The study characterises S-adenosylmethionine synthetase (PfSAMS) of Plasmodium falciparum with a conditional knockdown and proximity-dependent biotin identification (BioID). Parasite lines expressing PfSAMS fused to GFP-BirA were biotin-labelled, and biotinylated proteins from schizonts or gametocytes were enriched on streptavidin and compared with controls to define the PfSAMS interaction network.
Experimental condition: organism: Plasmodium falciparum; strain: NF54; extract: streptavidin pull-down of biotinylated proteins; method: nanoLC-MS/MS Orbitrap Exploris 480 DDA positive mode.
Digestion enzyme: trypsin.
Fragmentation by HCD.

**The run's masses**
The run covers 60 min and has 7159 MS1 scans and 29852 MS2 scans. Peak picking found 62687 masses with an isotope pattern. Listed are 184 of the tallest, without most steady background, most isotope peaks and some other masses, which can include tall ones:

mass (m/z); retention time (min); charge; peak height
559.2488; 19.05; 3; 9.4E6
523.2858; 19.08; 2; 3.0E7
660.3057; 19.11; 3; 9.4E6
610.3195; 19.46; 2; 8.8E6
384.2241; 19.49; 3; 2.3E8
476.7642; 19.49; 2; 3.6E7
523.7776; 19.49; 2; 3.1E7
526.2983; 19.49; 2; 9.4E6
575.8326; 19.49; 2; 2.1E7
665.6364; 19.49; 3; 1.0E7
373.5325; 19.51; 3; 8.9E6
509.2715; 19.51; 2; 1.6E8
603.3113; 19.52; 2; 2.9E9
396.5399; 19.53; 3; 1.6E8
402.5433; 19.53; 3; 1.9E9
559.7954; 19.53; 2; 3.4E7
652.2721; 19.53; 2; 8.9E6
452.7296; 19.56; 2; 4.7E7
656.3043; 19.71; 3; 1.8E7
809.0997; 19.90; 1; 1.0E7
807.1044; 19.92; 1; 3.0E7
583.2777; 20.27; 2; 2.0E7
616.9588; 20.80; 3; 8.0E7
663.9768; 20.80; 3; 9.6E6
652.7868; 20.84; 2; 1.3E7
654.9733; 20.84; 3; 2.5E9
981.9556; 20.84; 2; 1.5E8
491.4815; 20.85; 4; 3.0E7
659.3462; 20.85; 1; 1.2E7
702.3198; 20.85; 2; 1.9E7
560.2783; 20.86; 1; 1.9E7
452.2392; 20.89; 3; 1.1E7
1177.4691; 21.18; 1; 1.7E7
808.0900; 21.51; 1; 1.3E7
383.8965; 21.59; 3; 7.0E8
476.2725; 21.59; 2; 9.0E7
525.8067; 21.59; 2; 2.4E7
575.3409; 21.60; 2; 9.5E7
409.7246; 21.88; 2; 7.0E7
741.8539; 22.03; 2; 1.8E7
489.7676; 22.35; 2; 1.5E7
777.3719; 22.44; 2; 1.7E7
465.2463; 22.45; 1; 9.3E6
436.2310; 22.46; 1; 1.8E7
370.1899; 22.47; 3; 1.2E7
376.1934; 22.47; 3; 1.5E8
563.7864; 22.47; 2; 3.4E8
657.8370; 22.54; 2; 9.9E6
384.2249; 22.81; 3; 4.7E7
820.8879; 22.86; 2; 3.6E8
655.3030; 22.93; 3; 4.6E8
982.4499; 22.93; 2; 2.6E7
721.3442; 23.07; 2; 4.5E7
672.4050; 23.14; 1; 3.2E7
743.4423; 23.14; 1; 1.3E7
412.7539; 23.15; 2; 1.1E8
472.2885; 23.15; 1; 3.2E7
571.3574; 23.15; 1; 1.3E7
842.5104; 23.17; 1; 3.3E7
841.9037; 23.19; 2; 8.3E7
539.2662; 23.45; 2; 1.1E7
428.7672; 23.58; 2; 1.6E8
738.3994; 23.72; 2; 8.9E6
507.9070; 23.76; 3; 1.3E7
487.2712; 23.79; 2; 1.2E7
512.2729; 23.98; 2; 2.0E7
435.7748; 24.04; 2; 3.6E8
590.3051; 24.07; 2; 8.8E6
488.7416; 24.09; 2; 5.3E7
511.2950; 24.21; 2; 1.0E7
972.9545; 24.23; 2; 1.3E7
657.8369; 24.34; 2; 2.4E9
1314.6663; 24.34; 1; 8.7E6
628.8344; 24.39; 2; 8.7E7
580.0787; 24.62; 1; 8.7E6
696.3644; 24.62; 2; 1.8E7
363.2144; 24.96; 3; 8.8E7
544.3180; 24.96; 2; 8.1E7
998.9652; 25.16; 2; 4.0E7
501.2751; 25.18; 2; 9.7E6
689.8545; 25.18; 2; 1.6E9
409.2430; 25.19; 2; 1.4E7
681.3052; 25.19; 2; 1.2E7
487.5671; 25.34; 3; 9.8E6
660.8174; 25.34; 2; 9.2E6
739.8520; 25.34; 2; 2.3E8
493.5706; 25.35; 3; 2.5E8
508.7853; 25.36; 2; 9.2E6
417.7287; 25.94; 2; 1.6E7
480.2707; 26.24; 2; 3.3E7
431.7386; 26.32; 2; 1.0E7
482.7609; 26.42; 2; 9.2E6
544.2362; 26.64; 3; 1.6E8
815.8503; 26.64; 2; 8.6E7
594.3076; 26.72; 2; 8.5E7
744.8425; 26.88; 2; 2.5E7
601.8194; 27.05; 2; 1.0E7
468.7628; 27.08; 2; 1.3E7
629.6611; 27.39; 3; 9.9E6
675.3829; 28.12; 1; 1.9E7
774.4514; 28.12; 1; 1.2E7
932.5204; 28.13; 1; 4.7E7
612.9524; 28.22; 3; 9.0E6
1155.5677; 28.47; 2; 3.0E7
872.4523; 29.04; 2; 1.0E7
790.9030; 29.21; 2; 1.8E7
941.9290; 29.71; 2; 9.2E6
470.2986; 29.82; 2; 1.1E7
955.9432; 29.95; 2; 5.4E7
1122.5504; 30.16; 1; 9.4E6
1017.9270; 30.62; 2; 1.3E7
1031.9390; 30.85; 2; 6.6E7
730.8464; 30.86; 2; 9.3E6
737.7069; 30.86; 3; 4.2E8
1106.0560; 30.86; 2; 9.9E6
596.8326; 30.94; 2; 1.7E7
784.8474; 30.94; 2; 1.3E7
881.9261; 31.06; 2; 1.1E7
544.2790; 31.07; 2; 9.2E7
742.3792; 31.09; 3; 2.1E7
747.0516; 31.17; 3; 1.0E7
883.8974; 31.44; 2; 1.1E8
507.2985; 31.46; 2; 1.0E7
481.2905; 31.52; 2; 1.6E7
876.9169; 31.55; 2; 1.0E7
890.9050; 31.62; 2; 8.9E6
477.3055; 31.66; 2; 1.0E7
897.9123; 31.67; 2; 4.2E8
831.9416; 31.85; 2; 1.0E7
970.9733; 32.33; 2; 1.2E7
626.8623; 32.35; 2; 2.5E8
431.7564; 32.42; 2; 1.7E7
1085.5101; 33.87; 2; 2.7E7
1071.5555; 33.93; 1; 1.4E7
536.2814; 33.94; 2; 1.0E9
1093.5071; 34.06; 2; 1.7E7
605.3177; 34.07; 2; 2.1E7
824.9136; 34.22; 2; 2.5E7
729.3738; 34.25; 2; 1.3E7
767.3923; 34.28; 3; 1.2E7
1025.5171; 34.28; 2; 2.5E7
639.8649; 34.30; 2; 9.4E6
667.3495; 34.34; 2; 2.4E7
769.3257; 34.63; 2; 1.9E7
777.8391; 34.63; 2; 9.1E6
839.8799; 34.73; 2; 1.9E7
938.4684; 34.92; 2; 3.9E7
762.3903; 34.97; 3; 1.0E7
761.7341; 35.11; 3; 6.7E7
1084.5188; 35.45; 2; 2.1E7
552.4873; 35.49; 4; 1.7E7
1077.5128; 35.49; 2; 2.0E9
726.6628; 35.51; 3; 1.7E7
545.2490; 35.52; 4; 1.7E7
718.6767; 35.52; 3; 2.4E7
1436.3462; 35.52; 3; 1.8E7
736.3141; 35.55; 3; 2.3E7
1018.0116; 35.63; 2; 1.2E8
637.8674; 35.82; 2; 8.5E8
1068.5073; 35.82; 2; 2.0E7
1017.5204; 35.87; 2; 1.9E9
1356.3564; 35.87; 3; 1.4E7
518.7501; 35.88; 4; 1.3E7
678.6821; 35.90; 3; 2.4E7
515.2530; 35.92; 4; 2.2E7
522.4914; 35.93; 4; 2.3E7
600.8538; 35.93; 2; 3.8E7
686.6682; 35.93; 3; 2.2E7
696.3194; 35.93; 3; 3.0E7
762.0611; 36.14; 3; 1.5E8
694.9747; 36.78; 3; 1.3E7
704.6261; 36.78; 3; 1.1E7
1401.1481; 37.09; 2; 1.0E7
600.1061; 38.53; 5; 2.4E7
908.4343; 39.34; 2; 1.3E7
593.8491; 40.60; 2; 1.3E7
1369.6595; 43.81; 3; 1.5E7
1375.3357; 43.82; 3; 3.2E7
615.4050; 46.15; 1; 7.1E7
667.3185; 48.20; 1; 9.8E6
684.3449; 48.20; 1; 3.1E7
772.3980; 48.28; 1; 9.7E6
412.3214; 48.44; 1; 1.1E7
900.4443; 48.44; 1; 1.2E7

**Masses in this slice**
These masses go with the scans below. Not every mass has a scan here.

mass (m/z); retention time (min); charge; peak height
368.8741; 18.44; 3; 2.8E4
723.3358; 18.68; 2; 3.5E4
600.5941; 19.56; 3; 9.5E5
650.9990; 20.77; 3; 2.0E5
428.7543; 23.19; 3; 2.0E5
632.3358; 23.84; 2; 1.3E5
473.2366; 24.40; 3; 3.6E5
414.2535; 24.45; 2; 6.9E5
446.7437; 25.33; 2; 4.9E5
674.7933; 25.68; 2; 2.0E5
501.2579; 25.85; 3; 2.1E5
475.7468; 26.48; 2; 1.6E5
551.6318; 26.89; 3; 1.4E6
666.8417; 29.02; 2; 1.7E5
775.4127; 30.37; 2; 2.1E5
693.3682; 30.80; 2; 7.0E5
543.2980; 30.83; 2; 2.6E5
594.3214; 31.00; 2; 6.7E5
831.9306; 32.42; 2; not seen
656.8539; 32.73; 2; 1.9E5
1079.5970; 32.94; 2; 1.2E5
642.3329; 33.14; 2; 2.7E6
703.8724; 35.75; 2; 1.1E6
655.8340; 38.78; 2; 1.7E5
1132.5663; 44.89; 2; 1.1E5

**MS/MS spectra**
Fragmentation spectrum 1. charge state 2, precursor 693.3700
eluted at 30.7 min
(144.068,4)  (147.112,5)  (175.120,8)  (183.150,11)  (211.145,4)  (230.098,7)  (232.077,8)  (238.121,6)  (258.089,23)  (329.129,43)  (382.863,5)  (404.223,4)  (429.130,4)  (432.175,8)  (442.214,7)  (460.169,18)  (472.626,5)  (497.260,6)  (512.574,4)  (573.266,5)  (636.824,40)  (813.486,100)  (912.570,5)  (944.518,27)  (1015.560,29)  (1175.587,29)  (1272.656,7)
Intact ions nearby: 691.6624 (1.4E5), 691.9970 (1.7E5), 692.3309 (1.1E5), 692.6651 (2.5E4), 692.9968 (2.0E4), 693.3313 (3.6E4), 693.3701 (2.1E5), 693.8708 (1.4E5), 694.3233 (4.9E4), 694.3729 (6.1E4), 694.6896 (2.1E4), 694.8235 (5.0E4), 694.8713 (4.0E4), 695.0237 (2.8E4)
Peak annotations:
  813.486 y7
  329.129 int. PC(cam)A
  636.824 y11++
  1015.560 y9
  1175.587 y10
  944.518 y8
  258.089 int. PC(cam)
  460.169 int. PC(cam)AM
  183.150 a2
  175.120 y1
  232.077 int. C(cam)A
  442.214 b4
  230.098 int. PC(cam)-CO
  1272.656 y11
  211.145 b2
Candidate: IPC(cam)AMPETVVIR
How sure: confident

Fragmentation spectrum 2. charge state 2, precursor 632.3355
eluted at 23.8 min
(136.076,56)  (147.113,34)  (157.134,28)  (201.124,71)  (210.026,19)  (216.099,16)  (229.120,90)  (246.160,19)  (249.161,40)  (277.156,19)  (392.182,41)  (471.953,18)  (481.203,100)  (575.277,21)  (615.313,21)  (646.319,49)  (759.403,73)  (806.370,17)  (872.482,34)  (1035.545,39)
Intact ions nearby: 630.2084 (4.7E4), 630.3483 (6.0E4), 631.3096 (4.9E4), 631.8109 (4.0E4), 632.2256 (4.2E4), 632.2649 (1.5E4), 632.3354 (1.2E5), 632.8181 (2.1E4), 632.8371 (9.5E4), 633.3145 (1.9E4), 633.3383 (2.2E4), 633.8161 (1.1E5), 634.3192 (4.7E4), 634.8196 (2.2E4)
Peak annotations:
  229.120 b2
  759.403 y7
  201.124 a2
  136.076 imm Y
  646.319 y6
  392.182 b3
  249.161 int. YI-CO
  1035.545 y9
  872.482 y8
  147.113 y1
  575.277 y5
  277.156 int. YI
Candidate: VEYIIANAENK
How sure: confident

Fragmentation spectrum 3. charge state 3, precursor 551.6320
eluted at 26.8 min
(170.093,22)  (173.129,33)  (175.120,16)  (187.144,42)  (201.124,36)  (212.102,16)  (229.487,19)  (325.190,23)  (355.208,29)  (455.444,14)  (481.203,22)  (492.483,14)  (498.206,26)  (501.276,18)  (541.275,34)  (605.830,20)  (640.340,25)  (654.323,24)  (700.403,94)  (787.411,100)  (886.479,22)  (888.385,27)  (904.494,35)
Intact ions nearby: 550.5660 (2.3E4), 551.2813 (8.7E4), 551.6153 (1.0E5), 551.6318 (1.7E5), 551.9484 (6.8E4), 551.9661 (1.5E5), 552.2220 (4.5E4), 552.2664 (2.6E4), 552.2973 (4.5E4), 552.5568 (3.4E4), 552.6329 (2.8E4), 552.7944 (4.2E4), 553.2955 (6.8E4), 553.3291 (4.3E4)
Peak annotations:
  787.411 y7
  201.124 b2
  541.275 y5
  173.129 a2
  355.208 y3
  640.340 y6
  654.323 b6
  325.190 int. PNL
  886.479 y8
  605.830 y11++
  212.102 int. PN
Candidate: LSNQPNLVFVGEHAK
How sure: confident

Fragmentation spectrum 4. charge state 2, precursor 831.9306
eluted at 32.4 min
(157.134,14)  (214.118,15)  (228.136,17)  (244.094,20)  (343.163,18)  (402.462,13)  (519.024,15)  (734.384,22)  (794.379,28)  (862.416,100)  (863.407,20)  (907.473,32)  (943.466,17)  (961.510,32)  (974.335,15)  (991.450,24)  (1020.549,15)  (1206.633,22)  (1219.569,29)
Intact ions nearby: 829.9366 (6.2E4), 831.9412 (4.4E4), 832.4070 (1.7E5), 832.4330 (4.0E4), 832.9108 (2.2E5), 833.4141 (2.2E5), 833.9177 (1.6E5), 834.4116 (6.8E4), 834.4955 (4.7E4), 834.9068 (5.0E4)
Peak annotations:
  961.510 y10
  734.384 y8
  244.094 b2
  343.163 b3
Candidate: NEVLM(ox)VNIGSLSTGGR
How sure: fairly confident

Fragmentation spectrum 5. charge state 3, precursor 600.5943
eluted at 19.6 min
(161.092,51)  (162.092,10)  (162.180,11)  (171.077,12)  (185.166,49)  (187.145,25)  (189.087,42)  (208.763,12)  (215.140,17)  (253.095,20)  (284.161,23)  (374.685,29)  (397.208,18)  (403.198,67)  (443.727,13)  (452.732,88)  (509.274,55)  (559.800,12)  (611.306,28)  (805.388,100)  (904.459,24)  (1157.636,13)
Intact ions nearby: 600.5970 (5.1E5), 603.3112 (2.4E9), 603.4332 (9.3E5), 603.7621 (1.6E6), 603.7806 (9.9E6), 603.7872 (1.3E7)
Peak annotations: none made
Candidate: none found

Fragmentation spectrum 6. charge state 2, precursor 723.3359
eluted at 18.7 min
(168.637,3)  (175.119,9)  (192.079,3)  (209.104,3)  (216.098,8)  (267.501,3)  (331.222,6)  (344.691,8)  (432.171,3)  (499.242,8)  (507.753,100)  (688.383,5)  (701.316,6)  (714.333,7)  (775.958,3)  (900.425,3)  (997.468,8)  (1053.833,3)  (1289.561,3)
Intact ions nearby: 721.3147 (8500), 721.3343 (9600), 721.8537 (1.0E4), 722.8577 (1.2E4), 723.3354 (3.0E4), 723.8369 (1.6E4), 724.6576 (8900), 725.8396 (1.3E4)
Peak annotations:
  507.753 y8++
  175.119 y1
  216.098 b2
  499.242 y8-NH3++
  997.468 y8-NH3
  714.333 p-H2O++
  331.222 y2
  688.383 y5
  432.171 b4
  900.425 y7-NH3
Candidate: TNTDPNDEVERR
How sure: fairly confident

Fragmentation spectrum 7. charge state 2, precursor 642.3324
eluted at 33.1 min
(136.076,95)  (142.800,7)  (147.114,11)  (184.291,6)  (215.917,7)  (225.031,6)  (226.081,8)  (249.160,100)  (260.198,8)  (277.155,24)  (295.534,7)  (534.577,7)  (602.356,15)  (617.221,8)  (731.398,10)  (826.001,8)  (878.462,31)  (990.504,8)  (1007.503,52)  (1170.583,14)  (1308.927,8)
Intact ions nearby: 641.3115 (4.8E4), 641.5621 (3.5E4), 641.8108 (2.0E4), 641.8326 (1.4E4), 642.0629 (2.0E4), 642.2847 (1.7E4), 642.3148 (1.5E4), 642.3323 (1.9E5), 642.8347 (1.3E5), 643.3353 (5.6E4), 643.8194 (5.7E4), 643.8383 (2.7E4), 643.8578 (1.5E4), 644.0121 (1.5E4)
Peak annotations:
  249.160 a2
  136.076 imm Y
  1007.503 y8
  878.462 y7
  277.155 b2
  602.356 y5
  1170.583 y9
  147.114 y1
  731.398 y6
  260.198 y2
Candidate: LYEFENDLLK
How sure: confident

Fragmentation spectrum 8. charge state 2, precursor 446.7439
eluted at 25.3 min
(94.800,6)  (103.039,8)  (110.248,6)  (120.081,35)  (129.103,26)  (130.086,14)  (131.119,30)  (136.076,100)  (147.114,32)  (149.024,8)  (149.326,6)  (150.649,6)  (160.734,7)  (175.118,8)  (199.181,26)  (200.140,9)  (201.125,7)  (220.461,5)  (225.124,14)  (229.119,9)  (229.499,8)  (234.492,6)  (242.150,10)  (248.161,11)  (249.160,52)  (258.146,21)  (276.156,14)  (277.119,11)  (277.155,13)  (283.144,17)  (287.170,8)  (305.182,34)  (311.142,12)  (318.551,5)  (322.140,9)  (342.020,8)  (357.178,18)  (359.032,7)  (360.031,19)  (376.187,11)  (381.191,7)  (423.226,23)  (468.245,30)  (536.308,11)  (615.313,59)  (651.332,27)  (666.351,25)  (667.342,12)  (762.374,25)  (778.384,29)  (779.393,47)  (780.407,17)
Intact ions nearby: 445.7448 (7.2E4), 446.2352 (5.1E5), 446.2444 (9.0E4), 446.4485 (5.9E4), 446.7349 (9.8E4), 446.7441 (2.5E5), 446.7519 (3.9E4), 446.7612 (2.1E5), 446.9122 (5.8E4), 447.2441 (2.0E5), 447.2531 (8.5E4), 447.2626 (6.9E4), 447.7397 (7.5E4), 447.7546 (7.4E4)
Peak annotations:
  779.393 y6
  120.081 imm F
  147.114 y1
  651.332 y5
  129.103 y1-H2O
  762.374 y6-NH3
  423.226 y3
  258.146 y2-H2O
  357.178 b3
  130.086 y1-NH3
  276.156 y2
  225.124 b2-NH3
  376.187 int. DLF
  536.308 y4
  242.150 b2
  381.191 y6-H2O++
Candidate: LQDLFEK
How sure: leaning
Alternatives: LQDIFEK [doubtful]
The I/L forms fit the peaks equally well.

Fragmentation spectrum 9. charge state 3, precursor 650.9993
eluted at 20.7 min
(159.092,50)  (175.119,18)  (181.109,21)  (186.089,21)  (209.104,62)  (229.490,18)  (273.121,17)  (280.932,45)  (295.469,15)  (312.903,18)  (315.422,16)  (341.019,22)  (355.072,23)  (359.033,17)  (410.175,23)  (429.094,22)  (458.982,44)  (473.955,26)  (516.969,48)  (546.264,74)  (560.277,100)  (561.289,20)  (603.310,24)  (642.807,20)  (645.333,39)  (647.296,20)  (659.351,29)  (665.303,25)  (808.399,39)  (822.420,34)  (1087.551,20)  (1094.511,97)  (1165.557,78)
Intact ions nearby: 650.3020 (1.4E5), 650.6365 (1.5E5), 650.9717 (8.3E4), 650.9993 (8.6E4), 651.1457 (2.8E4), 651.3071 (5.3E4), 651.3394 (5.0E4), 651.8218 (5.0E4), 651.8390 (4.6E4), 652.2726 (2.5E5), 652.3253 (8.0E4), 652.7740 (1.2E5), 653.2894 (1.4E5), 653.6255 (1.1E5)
Peak annotations: none made
Candidate: unassigned

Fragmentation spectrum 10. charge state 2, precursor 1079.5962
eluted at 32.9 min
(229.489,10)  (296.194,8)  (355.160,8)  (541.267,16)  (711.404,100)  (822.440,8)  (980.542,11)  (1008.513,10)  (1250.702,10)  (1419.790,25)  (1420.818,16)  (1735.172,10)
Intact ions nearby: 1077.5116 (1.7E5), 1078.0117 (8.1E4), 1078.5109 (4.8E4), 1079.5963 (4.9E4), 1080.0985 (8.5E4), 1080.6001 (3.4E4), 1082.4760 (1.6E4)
Peak annotations:
  711.404 y6
  1419.790 y12
  980.542 y17++
  822.440 y7-NH3
  355.160 int. EPQ
  296.194 b3
Candidate: VVPLSNEPQEIIQPPIQEK
How sure: tentative

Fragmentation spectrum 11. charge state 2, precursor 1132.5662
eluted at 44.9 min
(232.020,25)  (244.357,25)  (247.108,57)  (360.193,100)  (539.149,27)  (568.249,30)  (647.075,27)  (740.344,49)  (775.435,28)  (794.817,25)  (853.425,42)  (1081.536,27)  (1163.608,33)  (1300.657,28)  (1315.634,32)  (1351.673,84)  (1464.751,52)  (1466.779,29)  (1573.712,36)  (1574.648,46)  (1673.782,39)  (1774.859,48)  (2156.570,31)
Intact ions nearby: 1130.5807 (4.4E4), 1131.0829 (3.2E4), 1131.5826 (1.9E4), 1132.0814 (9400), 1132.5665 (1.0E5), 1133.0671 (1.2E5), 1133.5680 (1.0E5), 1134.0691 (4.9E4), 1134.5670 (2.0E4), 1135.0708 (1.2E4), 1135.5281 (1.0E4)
Peak annotations:
  360.193 b3-H2O
  247.108 b2-H2O
  740.344 y6
  853.425 y7
  1573.712 y13
  1315.634 y11
  568.249 y4
  1081.536 y9
Candidate: YTLITVEEYADILTAC(cam)NFK
How sure: fairly confident

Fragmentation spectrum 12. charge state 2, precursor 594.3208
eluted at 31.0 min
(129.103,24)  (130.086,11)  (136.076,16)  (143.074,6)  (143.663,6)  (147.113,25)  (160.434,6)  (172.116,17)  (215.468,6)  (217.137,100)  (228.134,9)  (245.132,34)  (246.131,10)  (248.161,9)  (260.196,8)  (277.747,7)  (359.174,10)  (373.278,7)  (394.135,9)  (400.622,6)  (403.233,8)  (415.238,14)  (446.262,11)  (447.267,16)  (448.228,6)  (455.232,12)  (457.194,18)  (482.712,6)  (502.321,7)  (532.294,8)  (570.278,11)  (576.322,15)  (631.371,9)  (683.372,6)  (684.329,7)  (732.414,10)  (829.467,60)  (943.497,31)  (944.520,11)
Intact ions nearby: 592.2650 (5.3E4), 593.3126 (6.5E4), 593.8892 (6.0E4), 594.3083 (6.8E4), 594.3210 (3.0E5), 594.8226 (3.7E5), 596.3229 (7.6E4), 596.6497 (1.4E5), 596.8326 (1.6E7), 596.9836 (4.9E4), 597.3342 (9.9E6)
Peak annotations:
  217.137 a2
  829.467 y7
  245.132 b2
  943.497 y8
  147.113 y1
  129.103 y1-H2O
  457.194 int. PTEE
  415.238 y7++
  130.086 y1-NH3
  570.278 int. PTEEI
  359.174 b3
  732.414 y6
  228.134 int. LN
  631.371 y5
  260.196 y2
  373.278 y3
  502.321 y4
Candidate: MLNPTEEILK
How sure: confident

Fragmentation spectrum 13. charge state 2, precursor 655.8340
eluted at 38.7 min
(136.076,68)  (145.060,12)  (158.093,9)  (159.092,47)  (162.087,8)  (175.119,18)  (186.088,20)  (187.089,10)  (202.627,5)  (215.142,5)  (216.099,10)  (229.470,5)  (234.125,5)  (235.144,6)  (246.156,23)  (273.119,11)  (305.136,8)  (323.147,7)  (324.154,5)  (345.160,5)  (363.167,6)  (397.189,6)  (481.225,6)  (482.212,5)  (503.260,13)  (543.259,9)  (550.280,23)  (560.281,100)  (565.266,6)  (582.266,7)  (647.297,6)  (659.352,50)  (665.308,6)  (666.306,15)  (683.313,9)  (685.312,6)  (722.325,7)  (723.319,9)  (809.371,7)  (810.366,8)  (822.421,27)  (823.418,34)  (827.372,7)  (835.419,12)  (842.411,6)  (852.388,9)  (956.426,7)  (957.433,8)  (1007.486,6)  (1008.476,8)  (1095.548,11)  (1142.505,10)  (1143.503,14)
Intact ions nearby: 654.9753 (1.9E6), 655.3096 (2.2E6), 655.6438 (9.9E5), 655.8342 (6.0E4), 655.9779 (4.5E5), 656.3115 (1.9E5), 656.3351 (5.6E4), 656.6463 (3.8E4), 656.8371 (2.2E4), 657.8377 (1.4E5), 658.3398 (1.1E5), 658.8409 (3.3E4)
Peak annotations:
  550.280 y4
  175.119 y1
  835.419 y7
  1095.548 y9
  216.099 b2
  158.093 y1-NH3
  722.325 y6
  647.297 y5-H2O
  665.308 y5
  363.167 b3
  345.160 b3-H2O
  324.154 y5-H2O++
Candidate: NTFILGDPFMR
How sure: confident
Likely co-fragmented peptide: NAHSATTWSGQYVGGAEAR, charge 3, m/z 654.98; its peaks: b2 186.088, y2 246.156, b3 323.147, y5 503.260, y6 560.281, b6 582.266, y7 659.352, b7 683.313, b9 956.426, y10 1007.486

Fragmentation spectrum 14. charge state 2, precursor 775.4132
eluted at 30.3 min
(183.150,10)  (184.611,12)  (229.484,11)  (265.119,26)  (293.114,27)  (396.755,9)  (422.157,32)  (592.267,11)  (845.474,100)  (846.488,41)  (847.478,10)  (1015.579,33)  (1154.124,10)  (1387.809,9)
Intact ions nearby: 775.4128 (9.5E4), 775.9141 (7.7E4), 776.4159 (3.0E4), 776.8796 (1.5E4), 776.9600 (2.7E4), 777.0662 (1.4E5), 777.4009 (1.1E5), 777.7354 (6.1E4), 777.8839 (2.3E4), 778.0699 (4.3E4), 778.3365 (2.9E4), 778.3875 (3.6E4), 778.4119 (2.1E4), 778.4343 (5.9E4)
Peak annotations:
  845.474 y8
  1015.579 y10
  422.157 b3
  293.114 b2
  265.119 a2
  592.267 b5
Candidate: YEEIGIPISNSTVK
How sure: fairly confident

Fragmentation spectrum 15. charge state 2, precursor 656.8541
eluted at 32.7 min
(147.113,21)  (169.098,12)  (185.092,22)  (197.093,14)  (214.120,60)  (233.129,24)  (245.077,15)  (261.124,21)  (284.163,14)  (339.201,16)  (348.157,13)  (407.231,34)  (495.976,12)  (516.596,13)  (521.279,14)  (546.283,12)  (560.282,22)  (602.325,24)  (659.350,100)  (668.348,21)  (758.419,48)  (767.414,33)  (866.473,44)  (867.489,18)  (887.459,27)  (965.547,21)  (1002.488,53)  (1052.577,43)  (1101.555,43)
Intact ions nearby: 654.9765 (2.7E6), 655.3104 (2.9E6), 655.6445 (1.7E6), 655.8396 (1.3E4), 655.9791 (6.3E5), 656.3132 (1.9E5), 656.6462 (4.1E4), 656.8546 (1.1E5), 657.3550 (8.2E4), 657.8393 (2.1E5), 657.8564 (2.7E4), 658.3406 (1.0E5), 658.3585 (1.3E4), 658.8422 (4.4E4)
Peak annotations:
  866.473 y7
  1052.577 y9
  407.231 y3
  767.414 y6
  233.129 a2
  147.113 y1
  965.547 y8
  668.348 y5
  261.124 b2
  521.279 y4
  284.163 int. PSV
  348.157 b3
  546.283 b5
Candidate: YPSVVVFNPYK
How sure: confident

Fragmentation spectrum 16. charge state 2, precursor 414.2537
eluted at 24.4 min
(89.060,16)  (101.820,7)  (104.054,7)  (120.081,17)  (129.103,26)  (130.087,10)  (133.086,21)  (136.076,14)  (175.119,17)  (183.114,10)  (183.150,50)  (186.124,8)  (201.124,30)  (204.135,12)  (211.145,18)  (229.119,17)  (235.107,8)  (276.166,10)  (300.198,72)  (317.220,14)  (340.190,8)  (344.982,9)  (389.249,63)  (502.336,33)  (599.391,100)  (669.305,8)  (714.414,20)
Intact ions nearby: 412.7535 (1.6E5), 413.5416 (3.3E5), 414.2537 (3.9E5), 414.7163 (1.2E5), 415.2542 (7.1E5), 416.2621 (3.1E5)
Peak annotations:
  599.391 y5
  300.198 y5++
  389.249 y3
  183.150 int. PI-CO
  502.336 y4
  201.124 a2
  714.414 y6
  211.145 int. PI
  229.119 b2
  175.119 y1
  276.166 y2
Candidate: IDPILTR
How sure: fairly confident
Alternatives: LDPLLTR [doubtful]
The I/L forms fit the peaks equally well.

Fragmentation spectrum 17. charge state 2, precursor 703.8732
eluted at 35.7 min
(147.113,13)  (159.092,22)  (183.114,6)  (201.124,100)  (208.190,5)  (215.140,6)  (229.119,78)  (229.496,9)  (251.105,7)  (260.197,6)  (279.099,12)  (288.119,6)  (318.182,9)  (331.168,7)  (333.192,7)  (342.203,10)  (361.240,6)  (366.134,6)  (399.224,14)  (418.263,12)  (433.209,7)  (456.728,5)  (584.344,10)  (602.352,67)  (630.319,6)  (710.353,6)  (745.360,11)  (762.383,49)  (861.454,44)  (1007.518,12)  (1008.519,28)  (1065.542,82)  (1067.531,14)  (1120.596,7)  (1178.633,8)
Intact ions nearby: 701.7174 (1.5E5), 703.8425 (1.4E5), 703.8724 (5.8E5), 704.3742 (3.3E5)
Peak annotations:
  201.124 a2
  1065.542 y10
  229.119 b2
  602.352 y6
  762.383 y7
  861.454 y8
  1008.519 y9
  399.224 b4
  147.113 y1
  418.263 y4
  745.360 y7-NH3
  584.344 y6-H2O
  342.203 b3
  318.182 int. IGF
  1178.633 y11
  215.140 int. TL
  260.197 y2
Candidate: DLIGFVC(cam)PSGTLK
How sure: confident

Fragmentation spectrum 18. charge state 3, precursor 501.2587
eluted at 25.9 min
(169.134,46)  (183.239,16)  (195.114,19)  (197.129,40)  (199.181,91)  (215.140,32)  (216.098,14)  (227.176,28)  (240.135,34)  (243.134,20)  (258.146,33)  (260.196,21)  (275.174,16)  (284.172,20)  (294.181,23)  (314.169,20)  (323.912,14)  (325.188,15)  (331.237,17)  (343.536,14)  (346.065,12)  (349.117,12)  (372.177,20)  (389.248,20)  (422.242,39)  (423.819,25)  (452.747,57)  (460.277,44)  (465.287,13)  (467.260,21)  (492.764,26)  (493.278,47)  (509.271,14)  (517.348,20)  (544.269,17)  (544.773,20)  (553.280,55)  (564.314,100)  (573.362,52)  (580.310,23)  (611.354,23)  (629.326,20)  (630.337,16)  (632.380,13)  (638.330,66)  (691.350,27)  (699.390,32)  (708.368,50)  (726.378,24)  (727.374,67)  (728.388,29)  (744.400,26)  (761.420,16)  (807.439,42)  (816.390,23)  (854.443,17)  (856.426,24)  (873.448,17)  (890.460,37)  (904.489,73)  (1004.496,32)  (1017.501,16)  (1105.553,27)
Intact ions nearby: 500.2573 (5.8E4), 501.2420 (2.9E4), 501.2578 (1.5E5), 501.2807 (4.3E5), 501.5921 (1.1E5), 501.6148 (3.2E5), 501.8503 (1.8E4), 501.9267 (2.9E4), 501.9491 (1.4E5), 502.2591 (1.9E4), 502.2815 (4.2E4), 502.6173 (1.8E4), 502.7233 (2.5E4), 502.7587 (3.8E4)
Peak annotations:
  708.368 y6-H2O
  215.140 a2
  726.378 y6
  611.354 y5
  284.172 y2
  243.134 b2
  372.177 b3
  854.443 y7
  1017.501 y8
Candidate: IEELYQDVVEHK
How sure: fairly confident

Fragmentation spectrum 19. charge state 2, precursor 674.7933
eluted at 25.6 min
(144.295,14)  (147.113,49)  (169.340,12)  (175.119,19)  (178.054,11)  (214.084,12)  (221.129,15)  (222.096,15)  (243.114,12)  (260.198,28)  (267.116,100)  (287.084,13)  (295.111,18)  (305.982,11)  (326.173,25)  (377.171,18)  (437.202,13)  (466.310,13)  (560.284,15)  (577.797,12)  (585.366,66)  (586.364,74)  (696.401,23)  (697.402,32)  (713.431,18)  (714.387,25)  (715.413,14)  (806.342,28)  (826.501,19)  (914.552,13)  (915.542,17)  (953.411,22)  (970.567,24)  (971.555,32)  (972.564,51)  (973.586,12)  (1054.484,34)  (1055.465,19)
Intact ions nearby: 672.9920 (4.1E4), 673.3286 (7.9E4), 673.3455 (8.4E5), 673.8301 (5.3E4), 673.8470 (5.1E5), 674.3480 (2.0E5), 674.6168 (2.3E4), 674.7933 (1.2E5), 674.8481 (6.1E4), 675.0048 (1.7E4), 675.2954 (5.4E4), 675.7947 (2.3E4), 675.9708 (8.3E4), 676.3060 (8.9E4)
Peak annotations:
  267.116 a2
  147.113 y1
  1054.484 y9
  806.342 y7
  953.411 y8
  377.171 y3
  295.111 b2
Candidate: MYTFSDNIDDK
How sure: confident

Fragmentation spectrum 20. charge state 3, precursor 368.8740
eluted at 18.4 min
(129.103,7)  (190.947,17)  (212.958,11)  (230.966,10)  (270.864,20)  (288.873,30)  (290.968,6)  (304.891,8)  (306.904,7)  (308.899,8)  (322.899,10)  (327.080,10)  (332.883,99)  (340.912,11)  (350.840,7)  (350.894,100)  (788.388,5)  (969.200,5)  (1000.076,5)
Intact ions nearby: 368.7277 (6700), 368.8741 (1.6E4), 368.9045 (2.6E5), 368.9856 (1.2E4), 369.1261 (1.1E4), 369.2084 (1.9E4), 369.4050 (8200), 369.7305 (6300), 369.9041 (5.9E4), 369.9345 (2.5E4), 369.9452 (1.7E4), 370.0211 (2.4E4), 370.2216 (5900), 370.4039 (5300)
Peak annotations: none made
Candidate: none found

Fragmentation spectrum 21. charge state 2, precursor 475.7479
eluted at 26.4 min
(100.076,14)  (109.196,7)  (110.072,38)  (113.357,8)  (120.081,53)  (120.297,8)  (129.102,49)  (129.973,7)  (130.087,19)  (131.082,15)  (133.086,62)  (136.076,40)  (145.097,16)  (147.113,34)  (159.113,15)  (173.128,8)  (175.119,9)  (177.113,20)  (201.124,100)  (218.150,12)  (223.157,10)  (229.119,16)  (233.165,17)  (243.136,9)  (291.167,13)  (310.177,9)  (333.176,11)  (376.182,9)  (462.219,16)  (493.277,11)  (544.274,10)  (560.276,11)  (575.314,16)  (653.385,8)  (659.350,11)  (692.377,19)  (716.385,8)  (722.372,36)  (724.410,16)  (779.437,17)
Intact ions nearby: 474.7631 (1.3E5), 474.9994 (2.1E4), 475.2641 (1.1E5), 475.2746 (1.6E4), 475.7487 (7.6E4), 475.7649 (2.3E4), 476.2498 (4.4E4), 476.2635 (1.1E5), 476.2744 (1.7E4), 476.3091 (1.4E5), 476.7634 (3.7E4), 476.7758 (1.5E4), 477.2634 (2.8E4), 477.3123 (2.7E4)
Peak annotations:
  201.124 a2
  120.081 imm F
  129.102 y1-H2O
  722.372 y6
  147.113 y1
  130.087 y1-NH3
  462.219 y4
  229.119 b2
  218.150 y2
  333.176 y3
  376.182 b3
Candidate: DIFIEDAK
How sure: confident

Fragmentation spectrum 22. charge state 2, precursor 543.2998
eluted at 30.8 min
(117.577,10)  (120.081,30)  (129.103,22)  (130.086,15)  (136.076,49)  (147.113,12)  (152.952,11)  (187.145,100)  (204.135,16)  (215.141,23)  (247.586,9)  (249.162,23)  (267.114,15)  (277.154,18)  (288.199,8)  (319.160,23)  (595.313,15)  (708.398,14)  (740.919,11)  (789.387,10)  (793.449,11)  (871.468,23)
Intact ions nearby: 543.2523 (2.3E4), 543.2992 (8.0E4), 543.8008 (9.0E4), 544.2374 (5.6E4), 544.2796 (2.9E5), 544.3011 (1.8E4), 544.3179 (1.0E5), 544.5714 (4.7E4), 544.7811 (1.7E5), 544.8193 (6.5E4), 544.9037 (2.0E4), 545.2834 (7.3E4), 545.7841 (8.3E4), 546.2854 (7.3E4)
Peak annotations:
  187.145 a2
  136.076 imm Y
  249.162 int. LY-CO
  215.141 b2
  871.468 y7
  319.160 y3
  129.103 y1-H2O
  277.154 int. LY
  204.135 y2
  130.086 y1-NH3
  595.313 y5
  708.398 y6
  147.113 y1
Candidate: TLYLYIN(deam)GK
How sure: confident

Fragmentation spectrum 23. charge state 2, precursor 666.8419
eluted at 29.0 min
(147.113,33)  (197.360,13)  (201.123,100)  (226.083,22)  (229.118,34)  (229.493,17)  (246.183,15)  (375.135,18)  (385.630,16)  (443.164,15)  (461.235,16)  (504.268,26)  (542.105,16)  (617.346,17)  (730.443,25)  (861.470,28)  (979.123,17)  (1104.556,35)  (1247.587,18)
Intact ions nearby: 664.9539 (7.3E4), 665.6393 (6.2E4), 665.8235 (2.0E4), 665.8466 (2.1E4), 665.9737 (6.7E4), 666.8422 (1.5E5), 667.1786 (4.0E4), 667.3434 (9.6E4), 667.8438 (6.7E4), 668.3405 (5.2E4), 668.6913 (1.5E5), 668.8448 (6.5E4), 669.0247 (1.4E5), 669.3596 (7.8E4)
Peak annotations:
  201.123 a2
  1104.556 y9
  229.118 b2
  147.113 y1
  861.470 y7
  504.268 y4
  730.443 y6
  375.135 int. NEM
  617.346 y5
  246.183 y2
Candidate: VENEMLLEEVK
How sure: confident

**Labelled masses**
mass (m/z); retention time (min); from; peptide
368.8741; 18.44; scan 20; no label
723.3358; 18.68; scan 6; TNTDPNDEVERR
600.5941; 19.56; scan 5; no label
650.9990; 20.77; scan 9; no label
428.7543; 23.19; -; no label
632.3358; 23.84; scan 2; VEYIIANAENK
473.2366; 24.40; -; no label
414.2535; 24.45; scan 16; IDPILTR
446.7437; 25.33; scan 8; LQDLFEK (I or L uncertain)
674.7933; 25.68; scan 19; MYTFSDNIDDK
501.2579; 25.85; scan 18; IEELYQDVVEHK
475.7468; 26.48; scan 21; DIFIEDAK
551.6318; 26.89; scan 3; LSNQPNLVFVGEHAK
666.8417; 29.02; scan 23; VENEMLLEEVK
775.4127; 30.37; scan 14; YEEIGIPISNSTVK
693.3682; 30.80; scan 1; IPC(cam)AMPETVVIR
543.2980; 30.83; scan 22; TLYLYIN(deam)GK
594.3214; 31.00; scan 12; MLNPTEEILK
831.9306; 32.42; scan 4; NEVLM(ox)VNIGSLSTGGR
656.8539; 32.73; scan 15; YPSVVVFNPYK
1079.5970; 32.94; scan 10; VVPLSNEPQEIIQPPIQEK (uncertain)
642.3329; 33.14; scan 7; LYEFENDLLK
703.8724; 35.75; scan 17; DLIGFVC(cam)PSGTLK
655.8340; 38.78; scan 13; NTFILGDPFMR
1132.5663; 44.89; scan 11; YTLITVEEYADILTAC(cam)NFK